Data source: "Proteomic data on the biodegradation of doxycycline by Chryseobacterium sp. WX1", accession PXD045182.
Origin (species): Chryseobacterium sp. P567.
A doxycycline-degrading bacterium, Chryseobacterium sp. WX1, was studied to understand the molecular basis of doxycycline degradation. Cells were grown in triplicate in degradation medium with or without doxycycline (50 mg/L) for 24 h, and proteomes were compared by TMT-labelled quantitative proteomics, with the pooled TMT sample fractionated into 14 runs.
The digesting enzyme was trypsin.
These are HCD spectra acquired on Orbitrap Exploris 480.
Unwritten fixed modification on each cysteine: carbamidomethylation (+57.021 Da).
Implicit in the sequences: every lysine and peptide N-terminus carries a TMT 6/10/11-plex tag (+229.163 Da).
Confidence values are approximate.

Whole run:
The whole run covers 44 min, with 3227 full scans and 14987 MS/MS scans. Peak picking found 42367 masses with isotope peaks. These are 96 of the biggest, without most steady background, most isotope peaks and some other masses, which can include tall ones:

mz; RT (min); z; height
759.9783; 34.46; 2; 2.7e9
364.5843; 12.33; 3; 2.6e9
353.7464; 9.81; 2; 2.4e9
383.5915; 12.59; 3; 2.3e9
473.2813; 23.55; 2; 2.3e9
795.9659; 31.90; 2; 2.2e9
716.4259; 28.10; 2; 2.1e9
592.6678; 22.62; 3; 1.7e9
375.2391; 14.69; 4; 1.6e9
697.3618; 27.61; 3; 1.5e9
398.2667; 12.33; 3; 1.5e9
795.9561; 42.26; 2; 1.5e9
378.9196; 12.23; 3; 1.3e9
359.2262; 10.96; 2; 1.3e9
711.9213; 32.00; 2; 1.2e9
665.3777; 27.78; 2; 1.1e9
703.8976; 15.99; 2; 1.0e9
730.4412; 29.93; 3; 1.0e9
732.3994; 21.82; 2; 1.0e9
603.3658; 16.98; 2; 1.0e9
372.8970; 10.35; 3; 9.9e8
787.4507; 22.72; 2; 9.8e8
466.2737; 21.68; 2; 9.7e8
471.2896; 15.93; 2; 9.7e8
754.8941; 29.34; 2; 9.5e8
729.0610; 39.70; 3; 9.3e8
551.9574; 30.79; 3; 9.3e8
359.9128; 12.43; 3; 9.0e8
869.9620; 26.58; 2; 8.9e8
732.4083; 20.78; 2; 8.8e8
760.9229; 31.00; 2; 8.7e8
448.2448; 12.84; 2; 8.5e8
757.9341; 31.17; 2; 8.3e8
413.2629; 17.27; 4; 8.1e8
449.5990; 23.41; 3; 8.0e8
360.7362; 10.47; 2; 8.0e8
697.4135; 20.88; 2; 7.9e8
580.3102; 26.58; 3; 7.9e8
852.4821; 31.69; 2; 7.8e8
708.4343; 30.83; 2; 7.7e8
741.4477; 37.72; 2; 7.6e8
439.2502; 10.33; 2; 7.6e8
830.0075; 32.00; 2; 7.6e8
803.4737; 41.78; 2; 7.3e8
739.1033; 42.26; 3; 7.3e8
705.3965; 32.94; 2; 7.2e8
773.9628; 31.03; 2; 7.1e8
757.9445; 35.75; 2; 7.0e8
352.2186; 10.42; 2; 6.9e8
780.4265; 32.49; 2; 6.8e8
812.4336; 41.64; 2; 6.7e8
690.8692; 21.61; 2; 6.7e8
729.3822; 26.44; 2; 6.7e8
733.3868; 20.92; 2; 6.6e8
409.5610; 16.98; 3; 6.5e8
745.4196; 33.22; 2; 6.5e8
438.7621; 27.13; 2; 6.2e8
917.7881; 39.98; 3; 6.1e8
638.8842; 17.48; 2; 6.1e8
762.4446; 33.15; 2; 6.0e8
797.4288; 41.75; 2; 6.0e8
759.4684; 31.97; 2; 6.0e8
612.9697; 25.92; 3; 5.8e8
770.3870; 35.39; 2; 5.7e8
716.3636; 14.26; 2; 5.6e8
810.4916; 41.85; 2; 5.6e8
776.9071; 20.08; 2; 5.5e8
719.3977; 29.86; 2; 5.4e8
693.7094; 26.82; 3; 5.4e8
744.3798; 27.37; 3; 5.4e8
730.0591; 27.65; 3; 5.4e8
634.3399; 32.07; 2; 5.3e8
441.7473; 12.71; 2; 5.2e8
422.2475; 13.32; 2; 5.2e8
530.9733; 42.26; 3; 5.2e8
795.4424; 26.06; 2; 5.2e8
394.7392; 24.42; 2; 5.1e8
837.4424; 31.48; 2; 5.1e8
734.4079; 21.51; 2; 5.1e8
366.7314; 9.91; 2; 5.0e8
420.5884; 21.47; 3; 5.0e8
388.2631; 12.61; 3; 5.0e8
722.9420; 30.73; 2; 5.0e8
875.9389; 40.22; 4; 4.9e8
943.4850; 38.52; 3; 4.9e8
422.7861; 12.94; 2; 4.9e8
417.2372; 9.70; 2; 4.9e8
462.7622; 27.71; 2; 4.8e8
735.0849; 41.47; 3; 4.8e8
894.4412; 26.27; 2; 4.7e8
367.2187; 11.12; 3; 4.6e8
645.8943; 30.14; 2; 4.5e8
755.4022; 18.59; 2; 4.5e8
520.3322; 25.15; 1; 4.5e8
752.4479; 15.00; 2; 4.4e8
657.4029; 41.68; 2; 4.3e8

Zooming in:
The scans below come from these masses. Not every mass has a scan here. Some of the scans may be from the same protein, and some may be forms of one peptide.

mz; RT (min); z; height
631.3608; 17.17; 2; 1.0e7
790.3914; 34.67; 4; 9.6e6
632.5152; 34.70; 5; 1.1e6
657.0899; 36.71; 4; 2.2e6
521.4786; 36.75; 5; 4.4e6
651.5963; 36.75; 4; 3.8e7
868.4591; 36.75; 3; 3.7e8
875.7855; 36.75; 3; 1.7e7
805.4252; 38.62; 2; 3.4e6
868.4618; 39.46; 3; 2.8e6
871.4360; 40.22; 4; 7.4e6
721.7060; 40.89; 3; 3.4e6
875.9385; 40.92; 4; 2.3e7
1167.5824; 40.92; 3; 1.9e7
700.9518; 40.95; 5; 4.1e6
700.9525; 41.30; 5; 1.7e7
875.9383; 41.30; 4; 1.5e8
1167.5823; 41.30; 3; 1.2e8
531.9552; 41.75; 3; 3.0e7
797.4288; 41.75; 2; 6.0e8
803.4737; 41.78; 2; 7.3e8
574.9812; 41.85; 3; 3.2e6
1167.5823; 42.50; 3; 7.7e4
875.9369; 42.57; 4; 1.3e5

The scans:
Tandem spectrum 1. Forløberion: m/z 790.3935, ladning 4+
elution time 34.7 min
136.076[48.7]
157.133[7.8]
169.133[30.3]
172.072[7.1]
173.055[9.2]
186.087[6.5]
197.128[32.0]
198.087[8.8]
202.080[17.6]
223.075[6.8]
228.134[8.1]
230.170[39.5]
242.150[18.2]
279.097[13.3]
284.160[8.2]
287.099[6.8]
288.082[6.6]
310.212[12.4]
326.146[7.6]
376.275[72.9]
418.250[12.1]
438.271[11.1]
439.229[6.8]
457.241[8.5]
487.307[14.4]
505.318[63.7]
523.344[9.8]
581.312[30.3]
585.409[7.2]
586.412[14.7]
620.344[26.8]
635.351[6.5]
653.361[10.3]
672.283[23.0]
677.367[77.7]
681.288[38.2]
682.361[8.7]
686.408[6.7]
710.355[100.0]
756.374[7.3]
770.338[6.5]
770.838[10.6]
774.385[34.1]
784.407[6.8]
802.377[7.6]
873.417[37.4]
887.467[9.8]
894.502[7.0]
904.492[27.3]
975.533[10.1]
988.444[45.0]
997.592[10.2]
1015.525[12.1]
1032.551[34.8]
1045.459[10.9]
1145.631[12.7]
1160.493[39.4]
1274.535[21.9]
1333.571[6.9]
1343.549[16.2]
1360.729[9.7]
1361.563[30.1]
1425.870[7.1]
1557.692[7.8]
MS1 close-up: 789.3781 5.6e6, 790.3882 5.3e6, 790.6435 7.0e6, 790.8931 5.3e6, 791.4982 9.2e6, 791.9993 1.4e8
Peptide candidates:
1. STYEYDGDNSPVIQGSALGALNGDEK - 0.99
Protein: Elongation factor Tu (tuf, A0A0N0ZV85, Chryseobacterium indologenes)
Interpreted peaks:
  136.076 Imm-Y
  169.133 internal-PV-CO
  172.072 internal-NG
  173.055 internal-DG
  186.087 internal-QG
  197.128 internal-PV
  202.080 internal-NS
  228.134 internal-LN
  230.170 whole tag
  242.150 internal-IQ
  279.097 internal-YD
  284.160 internal-SPV
  287.099 internal-GDN
  288.082 internal-DGD
  310.212 internal-PVI
  376.275 y1
  418.250 b2
  438.271 internal-PVIQ
  487.307 y2-H2O
  505.318 y2
  581.312 b3
  620.344 y3
  677.367 y4
  682.361 a4
  710.355 b4
  774.385 y5-NH3
  873.417 b5
  887.467 y6-NH3
  904.492 y6
  975.533 y7
  988.444 b6
  1015.525 y8-NH3
  1032.551 y8
  1045.459 b7
  1145.631 y9
  1160.493 b8
  1274.535 b9
  1333.571 a10
  1343.549 b10-H2O
  1360.729 y12
  1361.563 b10
  1557.692 b12

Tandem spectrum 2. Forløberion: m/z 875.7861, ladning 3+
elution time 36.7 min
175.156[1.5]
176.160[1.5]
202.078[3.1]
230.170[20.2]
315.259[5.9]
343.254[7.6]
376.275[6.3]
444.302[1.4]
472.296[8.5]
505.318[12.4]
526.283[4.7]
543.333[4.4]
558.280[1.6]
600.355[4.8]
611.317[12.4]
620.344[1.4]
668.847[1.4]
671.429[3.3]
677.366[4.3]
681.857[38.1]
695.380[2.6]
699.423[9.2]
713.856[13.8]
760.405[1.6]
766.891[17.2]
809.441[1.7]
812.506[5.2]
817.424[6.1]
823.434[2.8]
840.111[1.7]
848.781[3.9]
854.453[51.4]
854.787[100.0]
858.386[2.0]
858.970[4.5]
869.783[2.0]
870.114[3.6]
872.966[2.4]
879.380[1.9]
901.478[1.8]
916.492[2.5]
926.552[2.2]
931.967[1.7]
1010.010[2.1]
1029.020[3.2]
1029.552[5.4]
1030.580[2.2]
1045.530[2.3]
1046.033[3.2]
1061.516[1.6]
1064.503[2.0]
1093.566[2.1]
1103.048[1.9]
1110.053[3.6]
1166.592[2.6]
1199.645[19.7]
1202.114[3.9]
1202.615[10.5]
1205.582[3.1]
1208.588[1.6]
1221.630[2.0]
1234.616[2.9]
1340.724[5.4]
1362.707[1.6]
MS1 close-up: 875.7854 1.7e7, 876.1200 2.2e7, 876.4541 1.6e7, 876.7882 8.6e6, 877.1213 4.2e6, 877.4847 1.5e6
Peptide candidates:
1. IEAGVINTGDPVDIVGM(ox)GDEK with a sodium ion in place of a proton (+21.982 Da); the site is not settled - 0.90
Protein: Elongation factor Tu (tuf, A0A0N0ZV85, Chryseobacterium indologenes)
Interpreted peaks:
  230.170 whole tag
  315.259 a1
  343.254 b1
  376.275 y1
  444.302 a2
  472.296 b2
  505.318 y2
  543.333 b3
  600.355 b4
  620.344 y3
  671.429 a5
  677.366 y4
  699.423 b5
  760.405 y5-CH4SO
  812.506 b6
  817.424 y6-CH4SO
  854.453 precursor-CH4SO+++
  854.787 precursor-CH4SO+++ iso1
  869.783 precursor-H2O+++
  870.114 precursor-NH3+++
  916.492 y7-CH4SO
  926.552 b7
  1093.566 y8
  1221.630 b10
  1340.724 y11-CH4SO

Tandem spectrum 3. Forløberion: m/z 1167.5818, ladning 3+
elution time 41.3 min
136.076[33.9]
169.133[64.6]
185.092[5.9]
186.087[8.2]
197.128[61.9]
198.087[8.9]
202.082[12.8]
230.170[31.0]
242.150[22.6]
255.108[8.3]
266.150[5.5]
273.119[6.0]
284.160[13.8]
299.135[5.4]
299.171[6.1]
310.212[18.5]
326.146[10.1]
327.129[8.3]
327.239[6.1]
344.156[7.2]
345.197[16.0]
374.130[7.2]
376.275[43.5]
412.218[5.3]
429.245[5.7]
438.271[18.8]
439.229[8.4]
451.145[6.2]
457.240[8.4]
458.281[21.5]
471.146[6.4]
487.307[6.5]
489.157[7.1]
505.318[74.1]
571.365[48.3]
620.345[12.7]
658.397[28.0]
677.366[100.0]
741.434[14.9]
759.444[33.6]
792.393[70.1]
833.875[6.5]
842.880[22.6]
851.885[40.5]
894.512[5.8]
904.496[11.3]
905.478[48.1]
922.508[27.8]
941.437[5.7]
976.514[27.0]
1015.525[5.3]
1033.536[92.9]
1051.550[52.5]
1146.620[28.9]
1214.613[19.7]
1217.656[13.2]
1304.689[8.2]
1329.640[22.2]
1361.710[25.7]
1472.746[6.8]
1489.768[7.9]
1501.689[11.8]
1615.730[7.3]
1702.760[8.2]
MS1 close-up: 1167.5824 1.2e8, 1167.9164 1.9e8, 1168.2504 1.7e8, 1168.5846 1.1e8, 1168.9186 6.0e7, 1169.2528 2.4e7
Compared with scan 1, this peptide measures about 342.18 Da heavier. Recurring here: scan 1's y1, y2, y3 and y4.
Peptide candidates:
1. DLLSTYEYDGDNSPVIQGSALGALN(deam)GDEK - 0.99
Protein: Elongation factor Tu (tuf, A0A0N0ZV85, Chryseobacterium indologenes)
Interpreted peaks:
  136.076 Imm-Y
  169.133 internal-PV-CO
  185.092 internal-SP
  186.087 internal-QG
  197.128 internal-PV
  202.082 internal-NS
  230.170 whole tag
  242.150 internal-IQ
  255.108 internal-QGS-H2O
  266.150 internal-SPV-H2O
  273.119 internal-QGS
  284.160 internal-SPV
  299.135 internal-NSP
  299.171 internal-IQG
  310.212 internal-PVI
  344.156 internal-QGSA
  345.197 b1
  374.130 internal-GDNS
  376.275 y1
  438.271 internal-PVIQ
  451.145 internal-YDGD
  458.281 b2
  487.307 y2-H2O
  505.318 y2
  571.365 b3
  620.345 y3
  658.397 b4
  677.366 y4
  741.434 b5-H2O
  759.444 b5
  792.393 y5
  894.512 a6
  904.496 b6-H2O
  905.478 y6
  922.508 b6
  976.514 y7
  1015.525 y8-H2O
  1033.536 y8
  1051.550 b7
  1146.620 y9
  1214.613 b8
  1217.656 y10
  1304.689 y11
  1329.640 b9
  1361.710 y12
  1472.746 y13-NH3
  1489.768 y13
  1501.689 b11
  1615.730 b12
  1702.760 b13

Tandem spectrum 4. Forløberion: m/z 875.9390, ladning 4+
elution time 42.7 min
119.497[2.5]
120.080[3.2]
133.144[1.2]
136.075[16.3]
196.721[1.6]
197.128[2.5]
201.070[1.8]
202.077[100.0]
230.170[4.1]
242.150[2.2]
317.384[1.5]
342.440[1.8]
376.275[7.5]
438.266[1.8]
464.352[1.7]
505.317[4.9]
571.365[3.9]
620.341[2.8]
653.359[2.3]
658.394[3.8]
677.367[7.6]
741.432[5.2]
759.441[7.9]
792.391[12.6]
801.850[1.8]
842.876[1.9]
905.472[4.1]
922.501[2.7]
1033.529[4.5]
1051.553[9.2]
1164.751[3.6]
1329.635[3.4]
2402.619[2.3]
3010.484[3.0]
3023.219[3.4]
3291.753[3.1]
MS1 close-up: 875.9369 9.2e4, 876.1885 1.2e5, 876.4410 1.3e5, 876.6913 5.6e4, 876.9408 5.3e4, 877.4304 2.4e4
Same neutral mass as scan 3, at another charge. Recurring here: that scan's b9, y1, y2, y3, y4, y5, y6 and y8.
Peptide candidates:
1. DLLSTYEYDGDNSPVIQGSALGALN(deam)GDEK - 0.90
Protein: Elongation factor Tu (tuf, A0A0N0ZV85, Chryseobacterium indologenes)
Interpreted peaks:
  136.075 Imm-Y
  230.170 whole tag
  242.150 internal-ALG
  376.275 y1
  438.266 internal-PVIQ
  505.317 y2
  571.365 b3
  620.341 y3
  658.394 b4
  677.367 y4
  741.432 b5-H2O
  759.441 b5
  792.391 y5
  905.472 y6
  922.501 b6
  1033.529 y8
  1051.553 b7
  1329.635 b9

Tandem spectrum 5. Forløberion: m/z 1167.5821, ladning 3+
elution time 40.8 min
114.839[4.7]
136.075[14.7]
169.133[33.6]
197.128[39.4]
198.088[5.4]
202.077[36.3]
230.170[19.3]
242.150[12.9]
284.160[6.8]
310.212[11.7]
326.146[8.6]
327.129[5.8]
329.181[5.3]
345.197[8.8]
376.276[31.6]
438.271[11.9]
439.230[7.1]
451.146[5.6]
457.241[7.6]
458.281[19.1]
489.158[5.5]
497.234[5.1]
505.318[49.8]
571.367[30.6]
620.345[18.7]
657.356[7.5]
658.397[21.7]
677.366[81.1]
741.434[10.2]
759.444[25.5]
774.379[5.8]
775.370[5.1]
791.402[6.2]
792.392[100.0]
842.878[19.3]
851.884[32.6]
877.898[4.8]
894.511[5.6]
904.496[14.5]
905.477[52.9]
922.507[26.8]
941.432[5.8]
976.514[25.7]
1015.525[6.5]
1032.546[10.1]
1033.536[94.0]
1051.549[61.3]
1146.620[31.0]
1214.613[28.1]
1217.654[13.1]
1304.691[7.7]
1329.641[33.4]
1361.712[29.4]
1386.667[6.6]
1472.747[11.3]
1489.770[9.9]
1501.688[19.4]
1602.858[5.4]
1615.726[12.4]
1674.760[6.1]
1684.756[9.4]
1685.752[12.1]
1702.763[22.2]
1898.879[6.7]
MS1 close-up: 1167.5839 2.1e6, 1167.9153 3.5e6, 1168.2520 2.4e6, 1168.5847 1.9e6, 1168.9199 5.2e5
Same precursor as scan 3. The peaks in common include that scan's y6, y7, y8, y9, y10, y11, y12 and y13.
Peptide candidates:
1. DLLSTYEYDGDNSPVIQGSALGALN(deam)GDEK - 0.99
Protein: Elongation factor Tu (tuf, A0A0N0ZV85, Chryseobacterium indologenes)
Interpreted peaks:
  136.075 Imm-Y
  169.133 internal-PV-CO
  197.128 internal-PV
  230.170 whole tag
  242.150 internal-IQ
  284.160 internal-SPV
  310.212 internal-PVI
  329.181 internal-GSAL
  345.197 b1
  376.276 y1
  438.271 internal-PVIQ
  451.146 internal-YDGD
  458.281 b2
  505.318 y2
  571.367 b3
  620.345 y3
  658.397 b4
  677.366 y4
  741.434 b5-H2O
  759.444 b5
  774.379 y5-H2O
  775.370 y5-NH3
  792.392 y5
  894.511 a6
  904.496 b6-H2O
  905.477 y6
  922.507 b6
  976.514 y7
  1015.525 y8-H2O
  1033.536 y8
  1051.549 b7
  1146.620 y9
  1214.613 b8
  1217.654 y10
  1304.691 y11
  1329.641 b9
  1361.712 y12
  1386.667 b10
  1472.747 y13-NH3
  1489.770 y13
  1501.688 b11
  1602.858 y14
  1615.726 b12
  1674.760 a13
  1684.756 b13-H2O
  1685.752 b13-H2O iso1
  1702.763 b13
  1898.879 b15

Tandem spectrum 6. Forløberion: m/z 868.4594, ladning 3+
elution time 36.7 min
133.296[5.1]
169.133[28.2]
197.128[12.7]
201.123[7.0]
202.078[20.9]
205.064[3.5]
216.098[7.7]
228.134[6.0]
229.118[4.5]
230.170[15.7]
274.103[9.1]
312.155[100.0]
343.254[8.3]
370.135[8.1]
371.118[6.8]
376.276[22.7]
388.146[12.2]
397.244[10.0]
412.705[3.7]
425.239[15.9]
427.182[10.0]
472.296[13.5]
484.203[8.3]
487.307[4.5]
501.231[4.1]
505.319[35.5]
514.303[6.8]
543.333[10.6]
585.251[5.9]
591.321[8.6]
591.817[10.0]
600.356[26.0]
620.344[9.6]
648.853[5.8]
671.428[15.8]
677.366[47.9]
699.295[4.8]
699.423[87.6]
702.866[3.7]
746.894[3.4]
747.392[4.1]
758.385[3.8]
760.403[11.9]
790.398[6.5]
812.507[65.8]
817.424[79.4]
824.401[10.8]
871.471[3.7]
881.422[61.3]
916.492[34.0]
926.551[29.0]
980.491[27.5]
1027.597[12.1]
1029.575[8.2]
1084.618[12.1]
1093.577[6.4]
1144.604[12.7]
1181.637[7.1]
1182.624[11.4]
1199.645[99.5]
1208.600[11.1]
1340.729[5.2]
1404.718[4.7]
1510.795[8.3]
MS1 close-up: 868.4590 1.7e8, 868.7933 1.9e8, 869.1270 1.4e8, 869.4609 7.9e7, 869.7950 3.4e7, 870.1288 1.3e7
Relative to scan 2, the neutral mass is about 21.98 Da lighter. The peaks in common include scan 2's b5, b6, b7, y1, y2, y3, y4 and y8. Shifted by that mass: scan 2's b10 to 1199.645.
Peptide candidates:
1. IEAGVINTGDPVDIVGM(ox)GDEK - 0.99
Protein: Elongation factor Tu (tuf, A0A0N0ZV85, Chryseobacterium indologenes)
Interpreted peaks:
  169.133 internal-PV-CO
  197.128 internal-PV
  201.123 internal-DI-CO
  205.064 internal-GM(ox)
  216.098 internal-NT
  228.134 internal-IN
  229.118 internal-DI
  230.170 whole tag
  274.103 internal-TGD
  312.155 internal-DPV
  343.254 b1
  376.276 y1
  388.146 internal-NTGD
  412.705 y5++
  425.239 internal-PVDI
  427.182 internal-DPVD
  472.296 b2
  487.307 y2-H2O
  505.319 y2
  543.333 b3
  600.356 b4
  620.344 y3
  671.428 a5
  677.366 y4
  699.423 b5
  702.866 y11++
  760.403 y5-CH4SO
  812.507 b6
  817.424 y6-CH4SO
  824.401 y5
  881.422 y6
  916.492 y7-CH4SO
  926.551 b7
  980.491 y7
  1027.597 b8
  1029.575 y8-CH4SO
  1084.618 b9
  1093.577 y8
  1144.604 y9-CH4SO
  1181.637 b10-H2O
  1182.624 b10-NH3
  1199.645 b10
  1208.600 y9
  1340.729 y11-CH4SO
  1404.718 y11
  1510.795 b13

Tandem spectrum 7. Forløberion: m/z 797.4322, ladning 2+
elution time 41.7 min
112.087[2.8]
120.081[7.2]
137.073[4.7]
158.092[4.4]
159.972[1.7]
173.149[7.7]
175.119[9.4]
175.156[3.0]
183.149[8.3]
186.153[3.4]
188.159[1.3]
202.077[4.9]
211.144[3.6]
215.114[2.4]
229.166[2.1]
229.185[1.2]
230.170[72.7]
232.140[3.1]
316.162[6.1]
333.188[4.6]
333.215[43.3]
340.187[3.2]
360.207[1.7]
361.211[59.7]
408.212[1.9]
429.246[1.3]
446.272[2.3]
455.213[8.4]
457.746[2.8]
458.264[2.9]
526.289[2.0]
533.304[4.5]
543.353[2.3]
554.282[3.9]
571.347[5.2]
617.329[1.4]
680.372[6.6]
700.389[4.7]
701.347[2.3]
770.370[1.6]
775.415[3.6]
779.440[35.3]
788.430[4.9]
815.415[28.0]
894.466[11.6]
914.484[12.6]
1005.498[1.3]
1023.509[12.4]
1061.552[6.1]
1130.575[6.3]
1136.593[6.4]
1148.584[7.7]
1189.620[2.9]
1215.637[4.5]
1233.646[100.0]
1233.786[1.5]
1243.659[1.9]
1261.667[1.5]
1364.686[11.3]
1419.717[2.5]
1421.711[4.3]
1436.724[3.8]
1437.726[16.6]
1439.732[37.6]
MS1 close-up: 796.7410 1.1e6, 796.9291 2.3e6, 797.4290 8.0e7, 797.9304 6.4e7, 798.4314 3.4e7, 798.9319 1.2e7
Peptide candidates:
1. MPIEDVFSITGR - 0.99
Protein: Elongation factor Tu (tuf, A0A0N0ZV85, Chryseobacterium indologenes)
Interpreted peaks:
  112.087 Imm-R-NH3
  120.081 Imm-F
  158.092 y1-NH3
  175.119 y1
  183.149 internal-PI-CO
  211.144 internal-PI
  215.114 y2-NH3
  230.170 whole tag
  232.140 y2
  316.162 y3-NH3
  333.188 y3
  333.215 a1
  340.187 internal-PIE
  361.211 b1
  429.246 y4-NH3
  446.272 y4
  455.213 internal-PIED
  458.264 b2
  533.304 y5
  543.353 a3
  554.282 internal-PIEDV
  571.347 b3
  617.329 y11++
  680.372 y6
  700.389 b4
  701.347 internal-PIEDVF
  779.440 y7
  788.430 precursor-H2O++
  815.415 b5
  894.466 y8
  914.484 b6
  1005.498 y9-H2O
  1023.509 y9
  1061.552 b7
  1130.575 b8-H2O
  1136.593 y10
  1148.584 b8
  1215.637 y11-H2O
  1233.646 y11
  1243.659 b9-H2O
  1261.667 b9

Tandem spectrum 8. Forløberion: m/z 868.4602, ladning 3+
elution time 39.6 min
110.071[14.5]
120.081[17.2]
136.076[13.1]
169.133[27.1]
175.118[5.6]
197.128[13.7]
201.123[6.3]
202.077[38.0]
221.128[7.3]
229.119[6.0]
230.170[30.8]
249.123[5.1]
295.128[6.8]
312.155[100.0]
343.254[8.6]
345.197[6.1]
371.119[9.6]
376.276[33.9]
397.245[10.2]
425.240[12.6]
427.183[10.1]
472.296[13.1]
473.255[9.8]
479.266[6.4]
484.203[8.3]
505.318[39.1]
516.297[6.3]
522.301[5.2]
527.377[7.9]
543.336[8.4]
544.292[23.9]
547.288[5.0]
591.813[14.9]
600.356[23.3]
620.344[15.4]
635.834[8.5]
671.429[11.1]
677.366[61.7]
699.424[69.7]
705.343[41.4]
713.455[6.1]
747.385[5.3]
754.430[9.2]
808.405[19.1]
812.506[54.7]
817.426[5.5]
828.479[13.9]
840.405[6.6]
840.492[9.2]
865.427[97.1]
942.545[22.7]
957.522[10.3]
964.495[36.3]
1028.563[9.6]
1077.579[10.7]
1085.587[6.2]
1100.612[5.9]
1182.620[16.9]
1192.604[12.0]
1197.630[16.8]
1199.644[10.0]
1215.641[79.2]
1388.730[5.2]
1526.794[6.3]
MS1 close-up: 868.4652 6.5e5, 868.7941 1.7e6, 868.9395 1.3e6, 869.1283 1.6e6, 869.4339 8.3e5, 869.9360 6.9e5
The same precursor as scan 6, but 3 min later. A modification may sit on another residue here, which would move the fragments between the two sites. Recurring here: that scan's b4, b5, b6, b10, y1, y2, y3 and y4.
Peptide candidates:
1. IEAGVINTGDP(ox)VDIVGMGDEK - 0.99
Protein: Elongation factor Tu (tuf, A0A0N0ZV85, Chryseobacterium indologenes)
Interpreted peaks:
  201.123 internal-DI-CO
  229.119 internal-DI
  230.170 whole tag
  343.254 b1
  376.276 y1
  472.296 b2
  505.318 y2
  543.336 b3
  600.356 b4
  620.344 y3
  671.429 a5
  677.366 y4
  699.424 b5
  808.405 y5
  812.506 b6
  865.427 y6
  964.495 y7
  1077.579 y8
  1182.620 b10-NH3
  1192.604 y9
  1199.644 b10
  1526.794 b13

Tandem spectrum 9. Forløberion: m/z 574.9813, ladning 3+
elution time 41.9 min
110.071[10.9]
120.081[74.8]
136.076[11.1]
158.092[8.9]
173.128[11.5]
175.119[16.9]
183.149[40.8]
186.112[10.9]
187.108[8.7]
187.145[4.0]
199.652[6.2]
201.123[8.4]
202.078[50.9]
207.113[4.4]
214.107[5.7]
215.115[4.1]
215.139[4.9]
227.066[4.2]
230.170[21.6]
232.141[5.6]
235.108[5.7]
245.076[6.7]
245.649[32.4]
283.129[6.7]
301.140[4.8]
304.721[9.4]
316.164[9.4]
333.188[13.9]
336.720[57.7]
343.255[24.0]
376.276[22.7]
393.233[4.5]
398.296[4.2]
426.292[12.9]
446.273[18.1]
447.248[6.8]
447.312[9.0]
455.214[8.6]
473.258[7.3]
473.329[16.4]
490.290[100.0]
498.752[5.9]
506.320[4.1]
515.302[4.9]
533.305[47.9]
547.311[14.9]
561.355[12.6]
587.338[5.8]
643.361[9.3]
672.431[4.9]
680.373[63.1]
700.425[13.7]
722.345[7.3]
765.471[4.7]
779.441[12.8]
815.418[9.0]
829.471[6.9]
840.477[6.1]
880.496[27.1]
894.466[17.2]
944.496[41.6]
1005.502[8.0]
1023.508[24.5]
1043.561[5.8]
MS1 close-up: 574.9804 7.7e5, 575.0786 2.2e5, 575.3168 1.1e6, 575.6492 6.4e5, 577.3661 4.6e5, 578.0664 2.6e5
Against scan 7, the neutral mass is about 129.07 Da heavier. Recurring here: scan 7's y2, y3, y4, y5, y6, y7, y8 and y9. Shifted by that mass: that scan's b1 to 490.290 (b2 here), b2 to 587.338 (b3 here), b3 to 700.425 (b4 here), b4 to 829.471 (b5 here), b5 to 944.496 (b6 here).
Peptide candidates:
1. LM(ox)PIEDVFSITGR - 0.99
Protein: Elongation factor Tu (tuf, A0A0N0ZV85, Chryseobacterium indologenes)
Interpreted peaks:
  120.081 Imm-F
  158.092 y1-NH3
  173.128 internal-SI-CO
  175.119 y1
  187.145 internal-IT-CO
  201.123 internal-SI
  207.113 internal-FS-CO
  215.115 y2-NH3
  215.139 internal-IT
  227.066 internal-ED-H2O
  230.170 whole tag
  232.141 y2
  235.108 internal-FS
  245.076 internal-ED
  316.164 y3-NH3
  333.188 y3
  343.255 b1
  426.292 b2-CH4SO
  446.273 y4
  455.214 internal-PIED
  490.290 b2
  533.305 y5
  587.338 b3
  672.431 a4
  680.373 y6
  700.425 b4
  765.471 b5-CH4SO
  779.441 y7
  829.471 b5
  880.496 b6-CH4SO
  894.466 y8
  944.496 b6
  1005.502 y9-H2O
  1023.508 y9
  1043.561 b7

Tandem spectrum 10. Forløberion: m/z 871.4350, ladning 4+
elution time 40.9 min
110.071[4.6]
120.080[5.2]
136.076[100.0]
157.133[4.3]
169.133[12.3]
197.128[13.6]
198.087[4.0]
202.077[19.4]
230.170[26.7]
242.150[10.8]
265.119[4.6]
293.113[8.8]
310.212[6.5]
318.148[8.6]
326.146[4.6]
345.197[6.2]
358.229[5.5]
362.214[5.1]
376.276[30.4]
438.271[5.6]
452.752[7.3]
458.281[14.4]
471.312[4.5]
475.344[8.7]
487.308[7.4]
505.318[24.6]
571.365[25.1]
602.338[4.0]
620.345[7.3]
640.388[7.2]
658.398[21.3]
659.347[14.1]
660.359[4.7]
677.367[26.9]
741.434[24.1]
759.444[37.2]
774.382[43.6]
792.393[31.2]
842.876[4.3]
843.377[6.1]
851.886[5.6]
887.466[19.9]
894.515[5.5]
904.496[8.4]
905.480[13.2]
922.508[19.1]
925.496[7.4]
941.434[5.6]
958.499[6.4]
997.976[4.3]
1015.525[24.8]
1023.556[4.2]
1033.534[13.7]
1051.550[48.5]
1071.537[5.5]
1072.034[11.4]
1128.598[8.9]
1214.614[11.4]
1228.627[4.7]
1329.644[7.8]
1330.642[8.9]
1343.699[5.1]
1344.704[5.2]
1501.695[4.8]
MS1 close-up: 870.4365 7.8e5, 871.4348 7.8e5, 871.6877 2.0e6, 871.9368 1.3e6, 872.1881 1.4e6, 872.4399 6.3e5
Against scan 3, the neutral mass is about 18.01 Da lighter. Shared peaks include that scan's b7, b8, b9, b11, y1, y2, y3 and y4. Moved by the same mass: that scan's y5 to 774.382, y6 to 887.466, y7 to 958.499, y8 to 1015.525, y12 to 1343.699.
Peptide candidates:
1. DLLSTYEYDGDNSPVIQGSALGALN(-nh3)GDEK - 0.75
Protein: Elongation factor Tu (tuf, A0A0N0ZV85, Chryseobacterium indologenes), if the peptide is right
Interpreted peaks:
  136.076 Imm-Y
  169.133 internal-PV-CO
  197.128 internal-PV
  230.170 whole tag
  242.150 internal-IQ
  265.119 internal-TY
  293.113 internal-YE
  310.212 internal-PVI
  345.197 b1
  376.276 y1
  438.271 internal-PVIQ
  458.281 b2
  487.308 y2-H2O
  505.318 y2
  571.365 b3
  602.338 y3-H2O
  620.345 y3
  640.388 b4-H2O
  658.398 b4
  677.367 y4
  741.434 b5-H2O
  759.444 b5
  774.382 y5
  887.466 y6
  894.515 a6
  904.496 b6-H2O
  922.508 b6
  925.496 y17-H2O++
  958.499 y7
  1015.525 y8
  1023.556 a7
  1033.534 b7-H2O
  1051.550 b7
  1214.614 b8
  1329.644 b9
  1330.642 b9 iso1
  1343.699 y12
  1344.704 y12 iso1
  1501.695 b11

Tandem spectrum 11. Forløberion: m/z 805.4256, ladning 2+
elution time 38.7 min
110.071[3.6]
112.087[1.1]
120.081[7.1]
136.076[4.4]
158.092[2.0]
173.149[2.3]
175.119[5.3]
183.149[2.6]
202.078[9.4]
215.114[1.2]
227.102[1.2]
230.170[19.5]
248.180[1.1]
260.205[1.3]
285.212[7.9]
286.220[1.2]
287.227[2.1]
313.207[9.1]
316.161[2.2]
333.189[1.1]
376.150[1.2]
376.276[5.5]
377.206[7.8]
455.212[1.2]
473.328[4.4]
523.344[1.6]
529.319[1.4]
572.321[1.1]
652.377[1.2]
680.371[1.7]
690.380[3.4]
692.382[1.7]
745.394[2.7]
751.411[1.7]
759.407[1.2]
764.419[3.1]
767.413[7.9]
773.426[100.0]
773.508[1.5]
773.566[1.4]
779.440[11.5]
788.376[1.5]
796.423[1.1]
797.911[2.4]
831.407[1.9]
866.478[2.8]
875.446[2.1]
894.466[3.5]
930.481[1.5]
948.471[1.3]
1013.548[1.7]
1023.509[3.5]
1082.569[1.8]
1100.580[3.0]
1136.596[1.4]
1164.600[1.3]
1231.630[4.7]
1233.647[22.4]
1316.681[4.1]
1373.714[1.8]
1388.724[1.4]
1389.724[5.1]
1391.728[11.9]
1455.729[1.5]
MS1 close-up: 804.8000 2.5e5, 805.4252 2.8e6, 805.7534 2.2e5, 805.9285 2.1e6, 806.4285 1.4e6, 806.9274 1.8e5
Against scan 7, the neutral mass is about 15.99 Da heavier. The peaks in common include that scan's y1, y3, y6, y7, y8, y9, y10 and y11. Shifted by that mass: scan 7's b1 to 377.206, b5 to 831.407, b6 to 930.481.
Peptide candidates:
1. M(ox)PIEDVFSITGR - 0.99
Protein: Elongation factor Tu (tuf, A0A0N0ZV85, Chryseobacterium indologenes)
Interpreted peaks:
  112.087 Imm-R-NH3
  120.081 Imm-F
  158.092 y1-NH3
  175.119 y1
  215.114 y2-NH3
  230.170 whole tag
  316.161 y3-NH3
  333.189 y3
  377.206 b1
  455.212 internal-PIED
  523.344 b3-CH4SO
  680.371 y6
  767.413 b5-CH4SO
  773.426 precursor-CH4SO++
  779.440 y7
  796.423 precursor-H2O++
  831.407 b5
  866.478 b6-CH4SO
  894.466 y8
  930.481 b6
  1013.548 b7-CH4SO
  1023.509 y9
  1100.580 b8-CH4SO
  1136.596 y10
  1233.647 y11

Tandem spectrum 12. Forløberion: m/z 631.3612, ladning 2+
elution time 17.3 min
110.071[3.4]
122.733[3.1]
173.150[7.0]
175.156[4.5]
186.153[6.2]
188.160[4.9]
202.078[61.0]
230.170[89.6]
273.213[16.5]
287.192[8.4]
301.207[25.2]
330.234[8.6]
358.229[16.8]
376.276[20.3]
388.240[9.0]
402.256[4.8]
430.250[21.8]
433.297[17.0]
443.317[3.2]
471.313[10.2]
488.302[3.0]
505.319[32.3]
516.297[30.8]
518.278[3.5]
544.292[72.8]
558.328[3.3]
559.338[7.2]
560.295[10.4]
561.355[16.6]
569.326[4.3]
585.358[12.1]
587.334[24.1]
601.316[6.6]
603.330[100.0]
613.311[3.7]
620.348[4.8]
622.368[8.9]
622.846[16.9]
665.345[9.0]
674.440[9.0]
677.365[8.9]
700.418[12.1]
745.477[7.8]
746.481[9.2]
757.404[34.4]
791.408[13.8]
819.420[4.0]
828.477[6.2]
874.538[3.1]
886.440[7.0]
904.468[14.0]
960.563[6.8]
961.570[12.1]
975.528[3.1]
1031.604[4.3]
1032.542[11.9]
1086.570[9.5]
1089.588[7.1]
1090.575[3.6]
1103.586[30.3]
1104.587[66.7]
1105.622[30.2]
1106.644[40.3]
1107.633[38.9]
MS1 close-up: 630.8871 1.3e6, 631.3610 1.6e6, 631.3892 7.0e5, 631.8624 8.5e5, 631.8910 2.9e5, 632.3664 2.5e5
Relative to scan 1, the neutral mass is about 1896.84 Da lighter. Recurring here: scan 1's y1, y2, y3, y4 and y7.
Peptide candidates:
1. GALNGDEK - 0.99
Protein: Elongation factor Tu (tuf, A0A0N0ZV85, Chryseobacterium indologenes)
Interpreted peaks:
  230.170 whole tag
  287.192 b1
  330.234 a2
  358.229 b2
  376.276 y1
  443.317 a3
  471.313 b3
  505.319 y2
  585.358 b4
  620.348 y3
  622.846 precursor-NH3++
  677.365 y4
  757.404 b6
  791.408 y5
  886.440 b7
  975.528 y7

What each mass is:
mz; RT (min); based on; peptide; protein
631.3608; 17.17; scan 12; GALNGDEK; tuf
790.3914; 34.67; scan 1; STYEYDGDNSPVIQGSALGALNGDEK; tuf
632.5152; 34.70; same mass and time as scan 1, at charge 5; STYEYDGDNSPVIQGSALGALNGDEK; tuf
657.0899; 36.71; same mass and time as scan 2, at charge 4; IEAGVINTGDPVDIVGM(ox)GDEK and a sodium ion in place of a proton (+21.982 Da), position not fixed by the fragments; tuf
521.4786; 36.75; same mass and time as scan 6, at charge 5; IEAGVINTGDPVDIVGM(ox)GDEK; tuf
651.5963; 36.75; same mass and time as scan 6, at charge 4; IEAGVINTGDPVDIVGM(ox)GDEK; tuf
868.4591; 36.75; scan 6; IEAGVINTGDPVDIVGM(ox)GDEK; tuf
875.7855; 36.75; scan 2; IEAGVINTGDPVDIVGM(ox)GDEK with a sodium ion in place of a proton (+21.982 Da); the site is not settled; tuf
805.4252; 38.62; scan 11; M(ox)PIEDVFSITGR; tuf
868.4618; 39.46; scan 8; IEAGVINTGDP(ox)VDIVGMGDEK; tuf
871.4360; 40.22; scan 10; DLLSTYEYDGDNSPVIQGSALGALN(-nh3)GDEK (uncertain); tuf, if the peptide is right
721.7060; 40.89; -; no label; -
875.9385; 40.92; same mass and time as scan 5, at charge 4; DLLSTYEYDGDNSPVIQGSALGALN(deam)GDEK; tuf
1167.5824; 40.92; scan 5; DLLSTYEYDGDNSPVIQGSALGALN(deam)GDEK; tuf
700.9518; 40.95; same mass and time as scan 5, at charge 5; DLLSTYEYDGDNSPVIQGSALGALN(deam)GDEK; tuf
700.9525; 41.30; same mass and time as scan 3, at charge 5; DLLSTYEYDGDNSPVIQGSALGALN(deam)GDEK; tuf
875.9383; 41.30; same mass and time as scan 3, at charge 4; DLLSTYEYDGDNSPVIQGSALGALN(deam)GDEK; tuf
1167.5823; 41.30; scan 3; DLLSTYEYDGDNSPVIQGSALGALN(deam)GDEK; tuf
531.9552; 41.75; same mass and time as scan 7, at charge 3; MPIEDVFSITGR; tuf
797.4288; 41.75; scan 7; MPIEDVFSITGR; tuf
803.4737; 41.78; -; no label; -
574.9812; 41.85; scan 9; LM(ox)PIEDVFSITGR; tuf
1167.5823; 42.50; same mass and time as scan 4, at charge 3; DLLSTYEYDGDNSPVIQGSALGALN(deam)GDEK; tuf
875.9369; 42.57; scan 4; DLLSTYEYDGDNSPVIQGSALGALN(deam)GDEK; tuf

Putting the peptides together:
- Scans 1, 2, 3, 4, 5, 6, 7, 8, 9, 11 and 12: 6 peptides of Elongation factor Tu (tuf, A0A0N0ZV85, Chryseobacterium indologenes). These scans cover residues 156-184, 212-224 and 232-252 of its 395 residues. Scan 10 may belong here too.